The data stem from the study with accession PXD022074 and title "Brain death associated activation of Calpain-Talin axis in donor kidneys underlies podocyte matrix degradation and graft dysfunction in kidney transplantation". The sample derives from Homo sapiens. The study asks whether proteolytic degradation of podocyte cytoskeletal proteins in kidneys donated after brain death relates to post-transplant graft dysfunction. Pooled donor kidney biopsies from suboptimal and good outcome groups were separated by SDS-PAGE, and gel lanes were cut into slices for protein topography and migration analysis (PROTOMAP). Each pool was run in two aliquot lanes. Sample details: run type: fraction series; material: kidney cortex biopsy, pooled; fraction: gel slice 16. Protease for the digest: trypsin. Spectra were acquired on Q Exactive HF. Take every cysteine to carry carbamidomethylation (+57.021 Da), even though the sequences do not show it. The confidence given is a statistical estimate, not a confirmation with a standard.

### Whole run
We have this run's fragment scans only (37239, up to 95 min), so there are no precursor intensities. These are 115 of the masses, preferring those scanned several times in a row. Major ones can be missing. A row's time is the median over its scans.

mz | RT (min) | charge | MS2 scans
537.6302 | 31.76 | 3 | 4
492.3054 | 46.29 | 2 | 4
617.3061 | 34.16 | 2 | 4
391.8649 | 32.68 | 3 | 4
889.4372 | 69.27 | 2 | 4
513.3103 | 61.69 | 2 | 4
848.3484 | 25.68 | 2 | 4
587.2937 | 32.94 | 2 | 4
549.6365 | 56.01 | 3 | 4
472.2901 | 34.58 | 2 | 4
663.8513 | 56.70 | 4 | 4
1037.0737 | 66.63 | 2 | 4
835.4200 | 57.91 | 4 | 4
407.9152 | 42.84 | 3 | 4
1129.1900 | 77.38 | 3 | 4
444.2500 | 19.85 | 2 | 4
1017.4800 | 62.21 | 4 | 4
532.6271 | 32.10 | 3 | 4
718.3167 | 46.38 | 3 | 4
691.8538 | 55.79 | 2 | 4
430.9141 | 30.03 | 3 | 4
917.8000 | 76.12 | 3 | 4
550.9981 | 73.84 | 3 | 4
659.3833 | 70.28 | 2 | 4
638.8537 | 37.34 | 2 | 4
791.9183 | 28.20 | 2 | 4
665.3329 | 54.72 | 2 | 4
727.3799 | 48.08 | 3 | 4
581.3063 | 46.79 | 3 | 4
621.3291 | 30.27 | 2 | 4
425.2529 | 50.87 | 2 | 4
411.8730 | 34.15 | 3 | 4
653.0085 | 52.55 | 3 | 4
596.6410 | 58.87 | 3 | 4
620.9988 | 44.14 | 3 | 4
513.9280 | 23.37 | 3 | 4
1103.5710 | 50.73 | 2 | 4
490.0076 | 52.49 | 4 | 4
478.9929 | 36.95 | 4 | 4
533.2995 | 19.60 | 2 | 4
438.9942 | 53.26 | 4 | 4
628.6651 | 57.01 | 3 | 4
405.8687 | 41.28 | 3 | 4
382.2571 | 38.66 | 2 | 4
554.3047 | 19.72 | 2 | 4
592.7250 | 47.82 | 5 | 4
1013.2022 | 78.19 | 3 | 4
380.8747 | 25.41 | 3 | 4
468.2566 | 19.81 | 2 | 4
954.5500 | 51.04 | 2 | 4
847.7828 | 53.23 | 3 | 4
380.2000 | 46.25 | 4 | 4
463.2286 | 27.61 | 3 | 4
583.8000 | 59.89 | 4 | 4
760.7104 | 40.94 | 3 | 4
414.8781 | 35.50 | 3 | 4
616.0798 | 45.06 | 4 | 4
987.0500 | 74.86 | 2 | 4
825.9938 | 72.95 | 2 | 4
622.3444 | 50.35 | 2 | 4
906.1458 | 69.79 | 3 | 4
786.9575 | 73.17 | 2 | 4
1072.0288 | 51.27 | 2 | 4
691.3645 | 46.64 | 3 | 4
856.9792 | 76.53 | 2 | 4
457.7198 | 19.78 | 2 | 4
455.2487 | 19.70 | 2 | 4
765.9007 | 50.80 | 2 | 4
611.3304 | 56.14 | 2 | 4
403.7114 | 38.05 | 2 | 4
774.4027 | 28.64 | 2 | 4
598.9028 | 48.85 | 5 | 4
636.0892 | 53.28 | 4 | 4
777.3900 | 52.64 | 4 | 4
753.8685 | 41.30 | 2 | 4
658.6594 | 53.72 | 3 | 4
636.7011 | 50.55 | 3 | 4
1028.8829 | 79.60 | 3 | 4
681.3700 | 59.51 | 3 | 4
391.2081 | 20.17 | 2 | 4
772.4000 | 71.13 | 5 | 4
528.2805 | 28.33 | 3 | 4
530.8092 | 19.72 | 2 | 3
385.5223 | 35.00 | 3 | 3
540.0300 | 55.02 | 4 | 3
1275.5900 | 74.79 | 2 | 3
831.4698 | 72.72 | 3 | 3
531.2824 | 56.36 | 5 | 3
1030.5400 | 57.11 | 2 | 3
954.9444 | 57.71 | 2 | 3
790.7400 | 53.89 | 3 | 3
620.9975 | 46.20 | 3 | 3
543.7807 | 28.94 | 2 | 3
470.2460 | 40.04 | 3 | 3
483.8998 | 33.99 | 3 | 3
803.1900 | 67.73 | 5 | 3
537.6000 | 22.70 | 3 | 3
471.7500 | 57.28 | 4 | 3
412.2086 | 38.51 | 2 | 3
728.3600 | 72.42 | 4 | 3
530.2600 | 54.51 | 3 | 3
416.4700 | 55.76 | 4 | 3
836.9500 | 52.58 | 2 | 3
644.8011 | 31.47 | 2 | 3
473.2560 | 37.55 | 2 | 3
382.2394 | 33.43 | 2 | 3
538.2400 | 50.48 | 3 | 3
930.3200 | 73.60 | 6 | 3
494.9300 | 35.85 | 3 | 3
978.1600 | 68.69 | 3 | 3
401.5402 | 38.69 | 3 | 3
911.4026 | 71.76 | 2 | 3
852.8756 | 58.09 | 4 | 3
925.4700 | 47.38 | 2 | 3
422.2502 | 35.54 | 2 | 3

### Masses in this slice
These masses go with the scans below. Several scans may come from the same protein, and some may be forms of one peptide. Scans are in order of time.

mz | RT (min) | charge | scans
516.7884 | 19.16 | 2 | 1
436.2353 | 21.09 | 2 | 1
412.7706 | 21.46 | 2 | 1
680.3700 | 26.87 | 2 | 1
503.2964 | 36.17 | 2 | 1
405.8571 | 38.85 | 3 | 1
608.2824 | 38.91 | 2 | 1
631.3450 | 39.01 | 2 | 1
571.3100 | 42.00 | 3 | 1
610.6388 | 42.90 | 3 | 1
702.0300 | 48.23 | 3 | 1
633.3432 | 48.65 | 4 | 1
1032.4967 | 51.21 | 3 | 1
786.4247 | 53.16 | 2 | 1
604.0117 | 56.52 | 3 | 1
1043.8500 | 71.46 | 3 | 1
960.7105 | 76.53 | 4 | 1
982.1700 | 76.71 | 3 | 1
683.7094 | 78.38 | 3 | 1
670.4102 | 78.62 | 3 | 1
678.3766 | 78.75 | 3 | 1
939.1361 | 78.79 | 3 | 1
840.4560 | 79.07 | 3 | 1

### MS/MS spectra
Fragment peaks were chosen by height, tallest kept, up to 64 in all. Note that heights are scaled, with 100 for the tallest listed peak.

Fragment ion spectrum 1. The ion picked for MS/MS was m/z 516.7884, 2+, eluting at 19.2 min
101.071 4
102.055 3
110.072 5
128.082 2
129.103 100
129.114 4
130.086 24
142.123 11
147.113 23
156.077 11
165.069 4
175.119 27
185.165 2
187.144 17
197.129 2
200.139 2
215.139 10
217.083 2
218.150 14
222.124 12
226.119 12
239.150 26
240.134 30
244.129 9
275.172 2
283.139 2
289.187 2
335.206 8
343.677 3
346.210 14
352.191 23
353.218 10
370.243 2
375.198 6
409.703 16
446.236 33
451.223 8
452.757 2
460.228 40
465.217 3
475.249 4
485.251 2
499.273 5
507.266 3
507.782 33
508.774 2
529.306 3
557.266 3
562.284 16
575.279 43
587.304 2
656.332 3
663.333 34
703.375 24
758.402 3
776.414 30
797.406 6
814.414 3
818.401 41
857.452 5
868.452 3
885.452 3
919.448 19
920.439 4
Peak labels: [(101.071, "a1"), (102.055, "imm(E)"), (129.103, "y1-H2O"), (130.086, "y1-NH3"), (147.113, "y1"), (200.139, "y2-H2O"), (218.150, "y2"), (239.150, "b2-H2O"), (240.134, "b2-NH3"), (289.187, "y3"), (346.210, "y4"), (353.218, "b3-NH3"), (370.243, "b3"), (452.757, "y9²⁺"), (475.249, "y5"), (507.782, "precursor-H2O²⁺"), (562.284, "y6"), (663.333, "y7"), (758.402, "y8-H2O"), (776.414, "y8"), (797.406, "b8-H2O"), (868.452, "b9-H2O")]
Top candidate: QKLTSEGAAK
How sure: 99%
Likely also present: ITDKEAAER (2+, m/z 516.77): y1 175.119, b2 215.139, y3 375.198, y4 446.236, y5 575.279, b5 587.304, y6 703.375, y7 818.401, y8 919.448

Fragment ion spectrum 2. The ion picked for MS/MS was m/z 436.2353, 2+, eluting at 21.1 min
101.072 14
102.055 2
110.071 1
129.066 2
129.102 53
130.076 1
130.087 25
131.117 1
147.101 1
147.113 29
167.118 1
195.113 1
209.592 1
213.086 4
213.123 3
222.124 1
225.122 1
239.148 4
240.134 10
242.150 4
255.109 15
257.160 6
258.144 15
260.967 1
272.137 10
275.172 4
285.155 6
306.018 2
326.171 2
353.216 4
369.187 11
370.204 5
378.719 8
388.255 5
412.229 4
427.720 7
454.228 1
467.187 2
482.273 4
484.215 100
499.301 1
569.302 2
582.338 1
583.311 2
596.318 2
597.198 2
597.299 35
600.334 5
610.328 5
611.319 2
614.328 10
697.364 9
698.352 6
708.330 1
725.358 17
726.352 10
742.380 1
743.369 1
Peak labels: [(101.072, "imm(Q)"), (129.102, "y1-H2O"), (130.087, "y1-NH3"), (147.113, "y1"), (213.086, "internal-PD"), (242.150, "internal-IQ"), (255.109, "b2-NH3"), (257.160, "y2-H2O"), (258.144, "y2-NH3"), (272.137, "b2"), (275.172, "y2"), (326.171, "internal-PDI"), (369.187, "b3"), (370.204, "y6-NH3²⁺"), (378.719, "y6²⁺"), (388.255, "y3"), (427.720, "precursor-NH3²⁺"), (454.228, "internal-PDIQ"), (467.187, "b4-NH3"), (482.273, "internal-RPDI"), (484.215, "b4"), (569.302, "a5"), (583.311, "y5-NH3"), (597.299, "b5"), (600.334, "y5"), (697.364, "a6"), (708.330, "b6-NH3"), (725.358, "b6")]
Top candidate: DRPDIQK
How sure: 99%

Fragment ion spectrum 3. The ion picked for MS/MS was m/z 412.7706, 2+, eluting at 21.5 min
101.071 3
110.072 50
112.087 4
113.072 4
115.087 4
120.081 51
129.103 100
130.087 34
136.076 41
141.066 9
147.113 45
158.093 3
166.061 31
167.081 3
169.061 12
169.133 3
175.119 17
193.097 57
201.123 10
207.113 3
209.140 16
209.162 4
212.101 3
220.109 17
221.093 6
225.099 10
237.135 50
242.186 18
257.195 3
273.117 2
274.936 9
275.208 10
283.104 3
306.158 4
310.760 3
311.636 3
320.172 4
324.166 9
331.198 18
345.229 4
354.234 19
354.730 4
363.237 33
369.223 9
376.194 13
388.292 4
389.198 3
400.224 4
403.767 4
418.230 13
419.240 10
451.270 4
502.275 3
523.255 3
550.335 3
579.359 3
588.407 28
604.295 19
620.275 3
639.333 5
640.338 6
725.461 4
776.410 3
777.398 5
Peak labels: [(110.072, "imm(H)"), (129.103, "y1-H2O"), (130.087, "y1-NH3"), (147.113, "y1"), (209.140, "a2"), (237.135, "b2"), (257.195, "y2-H2O"), (275.208, "y2"), (306.158, "b3-H2O"), (324.166, "b3"), (354.234, "y6-H2O²⁺"), (363.237, "y6²⁺"), (388.292, "y3"), (403.767, "precursor-H2O²⁺"), (419.240, "b4-H2O"), (451.270, "internal-HSIL"), (550.335, "b5"), (588.407, "y5"), (725.461, "y6")]
Top candidate: VHSILKK
How sure: 99%

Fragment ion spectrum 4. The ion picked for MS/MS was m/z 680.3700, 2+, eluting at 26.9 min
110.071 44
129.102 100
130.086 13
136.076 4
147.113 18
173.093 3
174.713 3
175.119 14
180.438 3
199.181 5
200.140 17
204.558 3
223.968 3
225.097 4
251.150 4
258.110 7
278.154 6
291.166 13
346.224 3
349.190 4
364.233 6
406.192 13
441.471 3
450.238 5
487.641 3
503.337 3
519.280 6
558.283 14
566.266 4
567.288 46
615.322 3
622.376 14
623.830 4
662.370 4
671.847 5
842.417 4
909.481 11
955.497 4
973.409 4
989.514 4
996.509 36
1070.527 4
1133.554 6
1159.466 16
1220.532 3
Peak labels: [(110.071, "imm(H)"), (136.076, "imm(Y)"), (175.119, "y1"), (199.181, "a2"), (225.097, "internal-HS"), (251.150, "internal-LH"), (346.224, "b3-H2O"), (364.233, "b3"), (503.337, "y4"), (558.283, "y9-H2O²⁺"), (567.288, "y9²⁺"), (615.322, "y10-NH3²⁺"), (623.830, "y10²⁺"), (909.481, "y7"), (996.509, "y8"), (1133.554, "y9")]
Top candidate: LLHSENYVTKR
How sure: 99%

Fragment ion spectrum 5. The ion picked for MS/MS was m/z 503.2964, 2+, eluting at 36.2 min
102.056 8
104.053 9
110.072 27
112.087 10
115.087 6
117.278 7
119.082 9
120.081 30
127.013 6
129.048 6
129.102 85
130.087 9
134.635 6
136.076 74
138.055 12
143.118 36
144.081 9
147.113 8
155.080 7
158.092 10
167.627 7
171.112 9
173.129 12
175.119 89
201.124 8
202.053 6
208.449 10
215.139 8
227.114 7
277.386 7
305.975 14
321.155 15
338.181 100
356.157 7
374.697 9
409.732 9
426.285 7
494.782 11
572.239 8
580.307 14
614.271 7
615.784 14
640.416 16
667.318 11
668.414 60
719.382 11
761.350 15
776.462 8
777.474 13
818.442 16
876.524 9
Peak labels: [(102.056, "imm(E)"), (112.087, "imm(R-NH3)"), (136.076, "imm(Y)"), (143.118, "a2"), (158.092, "y1-NH3"), (171.112, "b2"), (175.119, "y1"), (321.155, "y2-NH3"), (338.181, "y2"), (409.732, "y6-NH3²⁺"), (426.285, "b4"), (494.782, "precursor-NH3²⁺"), (580.307, "y4"), (640.416, "a6"), (668.414, "b6"), (719.382, "y5-NH3"), (818.442, "y6-NH3")]
Top candidate: GLVRLEYR
How sure: 60%

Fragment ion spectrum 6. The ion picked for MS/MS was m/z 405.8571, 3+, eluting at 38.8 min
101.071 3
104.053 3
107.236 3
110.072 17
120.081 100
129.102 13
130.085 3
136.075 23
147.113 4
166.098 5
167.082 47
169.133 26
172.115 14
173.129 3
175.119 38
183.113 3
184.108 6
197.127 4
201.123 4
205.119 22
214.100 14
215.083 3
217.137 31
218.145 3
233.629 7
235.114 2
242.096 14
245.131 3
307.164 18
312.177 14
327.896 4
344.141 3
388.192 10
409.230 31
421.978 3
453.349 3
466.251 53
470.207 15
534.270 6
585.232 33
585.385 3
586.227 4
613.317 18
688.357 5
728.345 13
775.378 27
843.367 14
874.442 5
Peak labels: [(101.071, "a1"), (104.053, "imm(M)"), (110.072, "imm(H)"), (120.081, "imm(F)"), (175.119, "y1"), (205.119, "y3²⁺"), (217.137, "internal-ML-CO"), (233.629, "y4²⁺"), (242.096, "b2-H2O"), (245.131, "internal-ML"), (307.164, "y5²⁺"), (312.177, "y2"), (409.230, "y3"), (466.251, "y4"), (470.207, "b4-H2O"), (585.232, "b5-H2O"), (613.317, "y5"), (728.345, "y6"), (843.367, "y7")]
Top candidate: QMLDDFGPHR
How sure: 99%

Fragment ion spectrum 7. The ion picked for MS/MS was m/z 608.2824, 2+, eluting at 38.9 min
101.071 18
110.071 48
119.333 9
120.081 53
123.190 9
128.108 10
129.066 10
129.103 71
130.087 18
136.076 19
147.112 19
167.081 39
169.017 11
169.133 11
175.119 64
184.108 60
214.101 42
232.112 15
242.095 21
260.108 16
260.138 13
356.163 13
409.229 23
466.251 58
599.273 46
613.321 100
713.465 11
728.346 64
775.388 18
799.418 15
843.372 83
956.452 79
Same neutral mass as scan 6, at another charge and at about the same time. The peaks in common include scan 6's y1, y3, y4, y5, y6 and y7.
Peak labels: [(101.071, "a1"), (110.071, "imm(H)"), (120.081, "imm(F)"), (175.119, "y1"), (232.112, "a2"), (242.095, "b2-H2O"), (260.108, "b2"), (356.163, "b3-NH3"), (409.229, "y3"), (466.251, "y4"), (599.273, "precursor-H2O²⁺"), (613.321, "y5"), (728.346, "y6"), (843.372, "y7"), (956.452, "y8")]
Top candidate: QMLDDFGPHR
How sure: 99%

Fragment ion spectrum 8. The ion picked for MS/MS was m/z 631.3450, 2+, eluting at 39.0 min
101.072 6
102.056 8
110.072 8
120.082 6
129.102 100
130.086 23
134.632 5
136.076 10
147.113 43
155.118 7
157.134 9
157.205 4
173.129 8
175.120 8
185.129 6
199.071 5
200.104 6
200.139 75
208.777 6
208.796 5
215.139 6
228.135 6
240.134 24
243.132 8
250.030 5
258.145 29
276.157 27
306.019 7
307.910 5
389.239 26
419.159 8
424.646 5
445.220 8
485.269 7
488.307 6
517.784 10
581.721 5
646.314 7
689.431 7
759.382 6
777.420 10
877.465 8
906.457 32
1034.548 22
Peak labels: [(102.056, "imm(E)"), (129.102, "y1-H2O"), (130.086, "y1-NH3"), (147.113, "y1"), (200.139, "a2"), (215.139, "internal-LE-CO"), (228.135, "b2"), (243.132, "internal-LE"), (258.145, "y2-H2O"), (276.157, "y2"), (389.239, "y3"), (419.159, "internal-ESMA"), (445.220, "y8-NH3²⁺"), (485.269, "b4"), (488.307, "y4"), (517.784, "y9²⁺"), (777.420, "y7"), (906.457, "y8"), (1034.548, "y9")]
Top candidate: NLKESMAVLEK
How sure: 99%

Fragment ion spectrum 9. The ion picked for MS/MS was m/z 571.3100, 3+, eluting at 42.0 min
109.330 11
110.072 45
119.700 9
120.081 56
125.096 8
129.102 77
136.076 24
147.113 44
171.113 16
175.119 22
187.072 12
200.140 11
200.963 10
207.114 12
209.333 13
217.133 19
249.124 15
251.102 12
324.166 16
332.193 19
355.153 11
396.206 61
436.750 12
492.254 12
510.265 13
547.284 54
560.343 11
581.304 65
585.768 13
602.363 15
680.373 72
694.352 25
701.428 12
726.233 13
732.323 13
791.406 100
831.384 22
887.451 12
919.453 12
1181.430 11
Peak labels: [(110.072, "imm(H)"), (120.081, "imm(F)"), (129.102, "y1-H2O"), (147.113, "y1"), (171.113, "internal-VA"), (324.166, "b3"), (332.193, "y3"), (396.206, "y7²⁺"), (492.254, "b5-H2O"), (510.265, "b5"), (547.284, "y5"), (581.304, "b6"), (680.373, "b7"), (694.352, "y6"), (791.406, "y7")]
Top candidate: SVHSVAVIGAPFSQGQK
How sure: 99%

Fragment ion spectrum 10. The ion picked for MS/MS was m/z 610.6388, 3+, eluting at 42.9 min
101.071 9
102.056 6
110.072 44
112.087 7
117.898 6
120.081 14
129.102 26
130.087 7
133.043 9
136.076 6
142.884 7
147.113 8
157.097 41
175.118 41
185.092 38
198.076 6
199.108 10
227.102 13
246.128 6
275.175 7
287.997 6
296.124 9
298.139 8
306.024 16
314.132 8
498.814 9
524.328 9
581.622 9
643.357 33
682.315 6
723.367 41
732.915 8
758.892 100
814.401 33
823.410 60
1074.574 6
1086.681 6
Peak labels: [(101.071, "imm(Q)"), (102.056, "imm(E)"), (112.087, "imm(R-NH3)"), (133.043, "imm(C(cam))"), (157.097, "a2"), (175.118, "y1"), (185.092, "b2"), (199.108, "internal-PE-CO"), (227.102, "internal-PE"), (296.124, "b3-H2O"), (298.139, "internal-PEA"), (314.132, "b3"), (498.814, "y8²⁺"), (524.328, "y4-NH3"), (581.622, "y14³⁺"), (643.357, "y10²⁺"), (723.367, "y11²⁺"), (758.892, "y12²⁺"), (814.401, "y13-H2O²⁺"), (823.410, "y13²⁺")]
Top candidate: SPEACCELTLQPLRR
How sure: 90%

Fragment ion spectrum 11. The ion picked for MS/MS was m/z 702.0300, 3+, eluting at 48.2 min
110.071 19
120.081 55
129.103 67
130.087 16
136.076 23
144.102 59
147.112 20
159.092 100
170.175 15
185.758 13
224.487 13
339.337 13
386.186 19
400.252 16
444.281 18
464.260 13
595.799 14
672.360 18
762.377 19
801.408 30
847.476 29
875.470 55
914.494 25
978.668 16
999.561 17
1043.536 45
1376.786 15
Peak labels: [(120.081, "imm(F)"), (129.103, "y1-H2O"), (130.087, "y1-NH3"), (147.112, "y1"), (159.092, "imm(W)"), (444.281, "y4"), (595.799, "b10²⁺"), (672.360, "y6"), (762.377, "b7"), (801.408, "y7"), (847.476, "a8"), (875.470, "b8"), (914.494, "y8"), (1043.536, "y9")]
Top candidate: RKGFSEGLWEIENNPTVK
How sure: 90%

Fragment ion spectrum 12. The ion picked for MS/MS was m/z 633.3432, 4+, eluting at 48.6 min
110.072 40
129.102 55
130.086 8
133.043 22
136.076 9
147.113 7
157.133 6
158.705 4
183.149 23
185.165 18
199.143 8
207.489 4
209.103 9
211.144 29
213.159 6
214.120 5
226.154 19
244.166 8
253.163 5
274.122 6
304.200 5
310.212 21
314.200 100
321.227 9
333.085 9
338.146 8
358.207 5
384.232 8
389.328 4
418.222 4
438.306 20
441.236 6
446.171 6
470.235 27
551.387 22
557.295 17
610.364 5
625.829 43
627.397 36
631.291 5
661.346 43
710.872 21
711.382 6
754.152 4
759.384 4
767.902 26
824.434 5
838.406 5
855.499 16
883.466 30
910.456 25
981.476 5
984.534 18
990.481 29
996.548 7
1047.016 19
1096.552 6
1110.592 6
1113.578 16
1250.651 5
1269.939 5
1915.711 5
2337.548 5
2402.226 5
Peak labels: [(110.072, "imm(H)"), (129.102, "y1-H2O"), (130.086, "y1-NH3"), (133.043, "imm(C(cam))"), (147.113, "y1"), (185.165, "internal-LV-CO"), (209.103, "internal-AH"), (211.144, "b4-NH3²⁺"), (213.159, "internal-LV"), (226.154, "b2"), (244.166, "y2"), (274.122, "internal-LC"), (310.212, "internal-PLV"), (314.200, "y5²⁺"), (321.227, "b3-H2O"), (333.085, "internal-CGD"), (338.146, "internal-AHE"), (358.207, "y3"), (384.232, "internal-LRN"), (438.306, "b4"), (441.236, "y11³⁺"), (446.171, "internal-LCGD"), (551.387, "b5"), (557.295, "y9²⁺"), (610.364, "y5-NH3"), (625.829, "y10²⁺"), (627.397, "y5"), (661.346, "y11²⁺"), (710.872, "y12²⁺"), (759.384, "y13-NH3²⁺"), (767.902, "y13²⁺"), (824.434, "y14²⁺"), (855.499, "y7"), (883.466, "b8"), (910.456, "y16²⁺"), (981.476, "y17-H2O²⁺"), (984.534, "y8"), (990.481, "y17²⁺"), (996.548, "b9"), (1047.016, "y18²⁺"), (1096.552, "y19²⁺"), (1110.592, "b10"), (1113.578, "y9"), (1250.651, "y10"), (2402.226, "y21")]
Top candidate: KPLVLCGDLNVAHEEIDLRNPK
How sure: 99%

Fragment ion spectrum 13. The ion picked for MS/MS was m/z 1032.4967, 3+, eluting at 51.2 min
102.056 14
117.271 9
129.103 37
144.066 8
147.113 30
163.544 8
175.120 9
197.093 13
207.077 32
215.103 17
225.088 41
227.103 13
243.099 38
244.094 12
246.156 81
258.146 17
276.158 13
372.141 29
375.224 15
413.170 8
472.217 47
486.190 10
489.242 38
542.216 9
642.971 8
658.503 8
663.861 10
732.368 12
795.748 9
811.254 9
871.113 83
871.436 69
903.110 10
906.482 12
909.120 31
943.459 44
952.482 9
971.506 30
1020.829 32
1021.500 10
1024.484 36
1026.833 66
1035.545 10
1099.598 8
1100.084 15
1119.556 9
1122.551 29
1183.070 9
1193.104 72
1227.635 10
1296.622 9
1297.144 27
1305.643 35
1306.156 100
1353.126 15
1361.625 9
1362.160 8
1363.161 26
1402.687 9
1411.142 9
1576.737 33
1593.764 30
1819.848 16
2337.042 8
Peak labels: [(102.056, "imm(E)"), (129.103, "y1-H2O"), (144.066, "a1"), (147.113, "y1"), (215.103, "a2"), (225.088, "b2-H2O"), (243.099, "b2"), (258.146, "y2-H2O"), (276.158, "y2"), (372.141, "b3"), (375.224, "y3"), (413.170, "internal-PEGE"), (486.190, "b4"), (663.861, "y11²⁺"), (732.368, "y6"), (906.482, "y16²⁺"), (1026.833, "precursor-NH3³⁺"), (1227.635, "y10"), (1296.622, "b23²⁺"), (1297.144, "y23-NH3²⁺"), (1305.643, "y23²⁺"), (1306.156, "y23²⁺ M+1")]
Top candidate: [Acetyl]-EAENPEGEEKEAATLEVERPLPMEVEK
How sure: 40%

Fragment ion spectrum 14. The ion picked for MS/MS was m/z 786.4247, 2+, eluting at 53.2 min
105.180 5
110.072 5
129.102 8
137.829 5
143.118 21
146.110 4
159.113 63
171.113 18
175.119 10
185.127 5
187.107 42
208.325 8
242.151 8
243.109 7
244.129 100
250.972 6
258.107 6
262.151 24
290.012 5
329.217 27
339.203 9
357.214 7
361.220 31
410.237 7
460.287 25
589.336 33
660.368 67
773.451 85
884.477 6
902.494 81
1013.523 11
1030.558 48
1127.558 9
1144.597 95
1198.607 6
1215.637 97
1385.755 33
Peak labels: [(143.118, "internal-GL-CO"), (159.113, "a2"), (171.113, "internal-GL"), (175.119, "y1"), (185.127, "internal-LA"), (187.107, "b2"), (242.151, "internal-GLA"), (243.109, "internal-NQ"), (244.129, "b3"), (258.107, "internal-QE"), (262.151, "y2"), (329.217, "a4"), (339.203, "b4-H2O"), (357.214, "b4"), (361.220, "y3"), (410.237, "b5-H2O"), (460.287, "y4"), (589.336, "y5"), (660.368, "y6"), (773.451, "y7"), (884.477, "y8-H2O"), (902.494, "y8"), (1013.523, "y9-NH3"), (1030.558, "y9"), (1144.597, "y10"), (1198.607, "y11-NH3"), (1215.637, "y11")]
Top candidate: SVGLANQELAEVVSR
How sure: 99%

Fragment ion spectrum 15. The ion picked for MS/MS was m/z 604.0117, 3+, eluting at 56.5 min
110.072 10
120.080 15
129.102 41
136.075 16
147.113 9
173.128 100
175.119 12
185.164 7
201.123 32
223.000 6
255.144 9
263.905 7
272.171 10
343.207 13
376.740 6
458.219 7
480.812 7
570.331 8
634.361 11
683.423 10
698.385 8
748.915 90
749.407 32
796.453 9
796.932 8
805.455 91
Peak labels: [(173.128, "a2"), (175.119, "y1"), (201.123, "b2"), (255.144, "y2-NH3"), (272.171, "y2"), (343.207, "y3"), (570.331, "y5"), (634.361, "y11²⁺"), (683.423, "y6"), (698.385, "y12²⁺"), (748.915, "y13²⁺"), (796.453, "y14-H2O²⁺"), (796.932, "y14-NH3²⁺"), (805.455, "y14²⁺")]
Top candidate: SLLTQLRAEDLNIAPR
How sure: 99%

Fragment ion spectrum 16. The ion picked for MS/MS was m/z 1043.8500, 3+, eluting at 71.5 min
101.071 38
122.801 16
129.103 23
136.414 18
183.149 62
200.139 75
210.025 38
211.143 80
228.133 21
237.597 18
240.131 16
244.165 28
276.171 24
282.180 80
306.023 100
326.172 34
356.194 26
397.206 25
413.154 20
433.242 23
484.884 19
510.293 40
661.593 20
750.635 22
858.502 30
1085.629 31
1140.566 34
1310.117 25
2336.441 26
Peak labels: none made
Top candidate: not identified

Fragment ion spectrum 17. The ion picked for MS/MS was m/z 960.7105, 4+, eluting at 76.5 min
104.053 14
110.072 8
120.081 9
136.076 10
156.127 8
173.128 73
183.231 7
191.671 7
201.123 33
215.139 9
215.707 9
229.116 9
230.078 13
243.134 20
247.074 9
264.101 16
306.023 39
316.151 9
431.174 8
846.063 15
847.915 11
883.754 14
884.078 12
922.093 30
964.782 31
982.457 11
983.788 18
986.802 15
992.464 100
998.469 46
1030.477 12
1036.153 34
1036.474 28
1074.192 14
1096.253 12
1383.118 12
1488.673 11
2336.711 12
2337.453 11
Peak labels: [(104.053, "imm(M)"), (110.072, "imm(H)"), (173.128, "a2"), (201.123, "b2"), (215.139, "internal-TL"), (229.116, "internal-ID"), (243.134, "internal-LE"), (247.074, "y2-NH3"), (264.101, "y2"), (316.151, "b3"), (431.174, "b4"), (846.063, "b22³⁺"), (847.915, "b15²⁺"), (883.754, "b23³⁺"), (922.093, "b24³⁺"), (964.782, "b25³⁺"), (998.469, "b26³⁺"), (1036.153, "b27³⁺"), (1488.673, "b26-NH3²⁺")]
Top candidate: SIDDLEEKVAHAKEENLSMHQMLDQTLLELNNM isolated at M+1
How sure: 25%
Runners-up: SIDDLEEKVAHAKEENLSMHQMLDQTLLELN[Deamidated]NM, probability 25%; SIDDLEEKVAHAKEEN[Deamidated]LSMHQMLDQTLLELNNM, probability 20%; SIDDLEEKVAHAKEENLSMHQ[Deamidated]MLDQTLLELNNM, probability 5%

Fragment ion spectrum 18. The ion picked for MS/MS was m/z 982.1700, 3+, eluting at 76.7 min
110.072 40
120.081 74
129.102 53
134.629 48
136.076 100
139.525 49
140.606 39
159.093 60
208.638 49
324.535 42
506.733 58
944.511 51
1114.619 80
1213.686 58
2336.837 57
Peak labels: [(110.072, "imm(H)"), (120.081, "imm(F)"), (129.102, "y1-H2O"), (136.076, "imm(Y)"), (159.093, "imm(W)"), (506.733, "b9²⁺"), (944.511, "y8"), (1114.619, "y10"), (1213.686, "y11")]
Top candidate: DGHFALEELAQAGYEVVGLDWTVAPKK isolated at M+1
How sure: 60%

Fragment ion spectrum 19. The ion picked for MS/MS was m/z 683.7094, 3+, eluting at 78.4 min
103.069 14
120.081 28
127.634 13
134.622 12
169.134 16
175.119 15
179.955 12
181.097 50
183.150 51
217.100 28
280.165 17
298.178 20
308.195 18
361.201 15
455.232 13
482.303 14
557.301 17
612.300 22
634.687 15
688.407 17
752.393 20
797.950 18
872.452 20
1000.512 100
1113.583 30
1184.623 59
Peak labels: [(120.081, "imm(F)"), (175.119, "y1"), (181.097, "b2-CH4SO"), (217.100, "a2"), (280.165, "internal-PVT-H2O"), (298.178, "internal-PVT"), (308.195, "internal-PPL"), (361.201, "y2"), (455.232, "b4"), (557.301, "y9²⁺"), (612.300, "y4"), (688.407, "b7-CH4SO"), (797.950, "y14²⁺"), (872.452, "y6"), (1000.512, "y8"), (1184.623, "y10")]
Top candidate: M[Oxidation]PPLPVTLALGAFLNHWR
How sure: 99%

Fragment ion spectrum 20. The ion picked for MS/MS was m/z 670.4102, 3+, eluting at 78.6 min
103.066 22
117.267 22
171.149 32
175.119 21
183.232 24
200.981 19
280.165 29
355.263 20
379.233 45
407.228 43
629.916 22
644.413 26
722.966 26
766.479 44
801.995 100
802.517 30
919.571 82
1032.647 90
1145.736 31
Peak labels: [(175.119, "y1"), (280.165, "a3"), (379.233, "a4"), (407.228, "b4"), (629.916, "y10²⁺"), (644.413, "y5"), (722.966, "y12²⁺"), (766.479, "y13²⁺"), (801.995, "y14²⁺"), (919.571, "y7"), (1032.647, "y8"), (1145.736, "y9")]
Top candidate: [Gln->pyro-Glu]-QPVVASVSLLIFKDLKLR
How sure: 99%

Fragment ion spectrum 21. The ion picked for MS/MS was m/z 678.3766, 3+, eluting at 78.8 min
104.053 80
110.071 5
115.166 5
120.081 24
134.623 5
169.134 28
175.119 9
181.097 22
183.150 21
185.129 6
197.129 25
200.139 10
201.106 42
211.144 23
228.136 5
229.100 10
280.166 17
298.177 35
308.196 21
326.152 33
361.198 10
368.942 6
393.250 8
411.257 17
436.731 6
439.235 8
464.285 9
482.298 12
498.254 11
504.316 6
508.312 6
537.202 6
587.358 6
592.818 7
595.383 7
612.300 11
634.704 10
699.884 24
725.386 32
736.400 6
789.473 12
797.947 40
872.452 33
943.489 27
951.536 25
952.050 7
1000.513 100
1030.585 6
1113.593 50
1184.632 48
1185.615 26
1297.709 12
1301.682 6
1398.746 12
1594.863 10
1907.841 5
Relative to scan 19, this peptide measures about 16.00 Da lighter. Recurring here: that scan's y1, y2, y4, y6, y8, y10 and y14²⁺. Shifted by that mass: scan 19's b4 to 439.235.
Peak labels: [(104.053, "imm(M)"), (110.071, "imm(H)"), (120.081, "imm(F)"), (169.134, "internal-PV-CO"), (175.119, "y1"), (183.150, "internal-PL-CO"), (185.129, "internal-LA"), (197.129, "internal-PV"), (200.139, "internal-LN-CO"), (201.106, "a2"), (211.144, "internal-PL"), (228.136, "internal-LN"), (229.100, "b2"), (280.166, "internal-PVT-H2O"), (298.177, "internal-PVT"), (308.196, "internal-PPL"), (326.152, "b3"), (361.198, "y2"), (411.257, "internal-LPVT"), (436.731, "y6²⁺"), (439.235, "b4"), (482.298, "internal-PVTLA"), (498.254, "y3"), (504.316, "internal-PPLPV"), (508.312, "internal-PLPVT"), (592.818, "y10²⁺"), (595.383, "internal-PVTLAL"), (612.300, "y4"), (699.884, "y12²⁺"), (725.386, "y5"), (736.400, "b7"), (797.947, "y14²⁺"), (872.452, "y6"), (943.489, "y7"), (951.536, "y17²⁺"), (1000.513, "y8"), (1113.593, "y9"), (1184.632, "y10"), (1297.709, "y11"), (1398.746, "y12"), (1594.863, "y14")]
Top candidate: MPPLPVTLALGAFLNHWR
How sure: 99%

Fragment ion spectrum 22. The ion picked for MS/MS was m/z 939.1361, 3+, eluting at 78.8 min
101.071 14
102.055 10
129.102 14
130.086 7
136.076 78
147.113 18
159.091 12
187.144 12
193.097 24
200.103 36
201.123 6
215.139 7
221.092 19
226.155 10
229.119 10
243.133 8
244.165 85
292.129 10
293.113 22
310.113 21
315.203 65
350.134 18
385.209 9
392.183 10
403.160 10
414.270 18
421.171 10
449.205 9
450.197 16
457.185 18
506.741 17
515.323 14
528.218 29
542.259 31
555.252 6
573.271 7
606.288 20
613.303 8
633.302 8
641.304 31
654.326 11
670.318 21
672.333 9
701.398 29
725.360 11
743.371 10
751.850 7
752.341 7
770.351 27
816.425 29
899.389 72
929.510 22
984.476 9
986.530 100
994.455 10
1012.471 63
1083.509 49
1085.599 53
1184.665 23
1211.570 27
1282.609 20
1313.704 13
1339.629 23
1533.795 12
Peak labels: [(101.071, "imm(Q)"), (102.055, "imm(E)"), (129.102, "y1-H2O"), (130.086, "y1-NH3"), (136.076, "imm(Y)"), (147.113, "y1"), (159.091, "imm(W)"), (193.097, "internal-GY-CO"), (200.103, "internal-AQ"), (201.123, "internal-TV"), (215.139, "internal-LE-CO"), (221.092, "internal-GY"), (226.155, "y2-H2O"), (229.119, "internal-EV"), (243.133, "internal-LE"), (244.165, "y2"), (292.129, "internal-AGY"), (293.113, "internal-YE"), (310.113, "b3"), (315.203, "y3"), (350.134, "internal-GYE"), (385.209, "internal-EVVG"), (392.183, "internal-YEV"), (403.160, "internal-DWT"), (414.270, "y4"), (421.171, "internal-AGYE"), (449.205, "internal-GYEV"), (450.197, "b8²⁺"), (457.185, "b4"), (506.741, "b9²⁺"), (515.323, "y5"), (528.218, "b5"), (542.259, "b10²⁺"), (606.288, "b11²⁺"), (641.304, "b6"), (670.318, "b13²⁺"), (701.398, "y6"), (751.850, "b14²⁺"), (752.341, "b7-H2O"), (770.351, "b7"), (816.425, "y7"), (899.389, "b8"), (929.510, "y8"), (984.476, "a9"), (986.530, "y9"), (994.455, "b9-H2O"), (1012.471, "b9"), (1083.509, "b10"), (1085.599, "y10"), (1184.665, "y11"), (1211.570, "b11"), (1282.609, "b12"), (1313.704, "y12"), (1339.629, "b13"), (1533.795, "y14")]
Top candidate: DGHFALEELAQAGYEVVGLDWTVAPK
How sure: 99%

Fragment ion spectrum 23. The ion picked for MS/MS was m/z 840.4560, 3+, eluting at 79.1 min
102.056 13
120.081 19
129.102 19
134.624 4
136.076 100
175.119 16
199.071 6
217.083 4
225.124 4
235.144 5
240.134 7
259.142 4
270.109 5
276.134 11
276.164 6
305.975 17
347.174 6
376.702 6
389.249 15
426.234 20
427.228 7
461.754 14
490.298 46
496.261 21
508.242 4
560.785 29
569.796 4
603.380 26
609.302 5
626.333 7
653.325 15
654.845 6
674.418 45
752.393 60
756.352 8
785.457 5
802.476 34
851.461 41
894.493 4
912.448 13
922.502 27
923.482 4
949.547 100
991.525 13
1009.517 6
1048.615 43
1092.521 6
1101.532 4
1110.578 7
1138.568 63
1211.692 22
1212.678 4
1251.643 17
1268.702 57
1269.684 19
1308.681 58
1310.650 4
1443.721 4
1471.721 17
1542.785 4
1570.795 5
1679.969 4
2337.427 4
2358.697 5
Peak labels: [(102.056, "imm(E)"), (120.081, "imm(F)"), (136.076, "imm(Y)"), (175.119, "y1"), (199.071, "internal-SE-H2O"), (217.083, "internal-SE"), (259.142, "y2-NH3"), (276.134, "internal-FQ"), (276.164, "y2"), (347.174, "internal-FQA"), (376.702, "b6²⁺"), (389.249, "y3"), (426.234, "b7²⁺"), (427.228, "b3"), (461.754, "b8²⁺"), (490.298, "y4"), (496.261, "b9-H2O²⁺"), (560.785, "b10-H2O²⁺"), (569.796, "b10²⁺"), (603.380, "y5"), (626.333, "b11²⁺"), (653.325, "b5"), (654.845, "b12²⁺"), (674.418, "y6"), (752.393, "b6"), (785.457, "y7-NH3"), (802.476, "y7"), (851.461, "b7"), (922.502, "b8"), (923.482, "b16²⁺"), (949.547, "y8"), (991.525, "b9-H2O"), (1009.517, "b9"), (1048.615, "y9"), (1110.578, "a10"), (1138.568, "b10"), (1211.692, "y10"), (1251.643, "b11"), (1268.702, "y11"), (1308.681, "b12"), (1471.721, "b13"), (1570.795, "b14")]
Top candidate: [Acetyl]-LRDPEVVASELGYVFQAITLTR
How sure: 45%

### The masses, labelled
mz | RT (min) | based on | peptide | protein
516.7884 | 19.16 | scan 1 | QKLTSEGAAK | CENPV
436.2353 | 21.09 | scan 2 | DRPDIQK | MECR
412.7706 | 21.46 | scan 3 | VHSILKK | ARG2
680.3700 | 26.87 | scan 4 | LLHSENYVTKR | CAB39
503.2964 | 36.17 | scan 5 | GLVRLEYR (uncertain) | APEX1, if the peptide is right
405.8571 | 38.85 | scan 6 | QMLDDFGPHR | UROD
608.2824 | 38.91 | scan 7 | QMLDDFGPHR | UROD
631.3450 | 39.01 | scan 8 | NLKESMAVLEK | CAB39
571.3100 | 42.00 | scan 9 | SVHSVAVIGAPFSQGQK | ARG2
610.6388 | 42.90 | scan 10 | SPEACCELTLQPLRR | UROD
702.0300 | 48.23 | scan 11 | RKGFSEGLWEIENNPTVK | HDGF
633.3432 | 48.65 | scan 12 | KPLVLCGDLNVAHEEIDLRNPK | APEX1
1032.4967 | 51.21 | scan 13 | [Acetyl]-EAENPEGEEKEAATLEVERPLPMEVEK (only a guess) | HDGF, if the peptide is right
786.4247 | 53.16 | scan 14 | SVGLANQELAEVVSR | ARG2
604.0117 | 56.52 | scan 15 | SLLTQLRAEDLNIAPR | ADO
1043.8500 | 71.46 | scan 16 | unknown | -
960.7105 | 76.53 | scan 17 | SIDDLEEKVAHAKEENLSMHQMLDQTLLELNNM isolated at M+1 (only a guess) | TPM1 (or a close relative), if the peptide is right
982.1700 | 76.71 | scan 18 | DGHFALEELAQAGYEVVGLDWTVAPKK isolated at M+1 (uncertain) | UROD, if the peptide is right
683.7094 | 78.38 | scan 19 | M[Oxidation]PPLPVTLALGAFLNHWR | TOMM40L
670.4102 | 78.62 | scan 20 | [Gln->pyro-Glu]-QPVVASVSLLIFKDLKLR | MECR
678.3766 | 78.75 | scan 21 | MPPLPVTLALGAFLNHWR | TOMM40L
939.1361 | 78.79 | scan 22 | DGHFALEELAQAGYEVVGLDWTVAPK | UROD
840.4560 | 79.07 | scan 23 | [Acetyl]-LRDPEVVASELGYVFQAITLTR (only a guess) | UROD, if the peptide is right

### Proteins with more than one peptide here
- Scans 2 and 20: 2 peptides of Enoyl-[acyl-carrier-protein] reductase, mitochondrial (MECR, Q9BV79). These scans cover residues 217-223 and 291-308 of its 373 residues.
- Scans 3, 9 and 14: 3 peptides of Arginase-2, mitochondrial (ARG2, P78540). These scans cover residues 15-38 and 91-105 of its 354 residues.
- Scans 4 and 8: 2 peptides of Calcium-binding protein 39 (CAB39, Q9Y376). These scans cover residues 18-28 and 217-227 of its 341 residues.
- Scans 6, 7, 10 and 22: 3 peptides of Uroporphyrinogen decarboxylase (UROD, P06132). These scans cover residues 61-75, 264-289 and 323-332 of its 367 residues. Scans 18 and 23 may belong here too.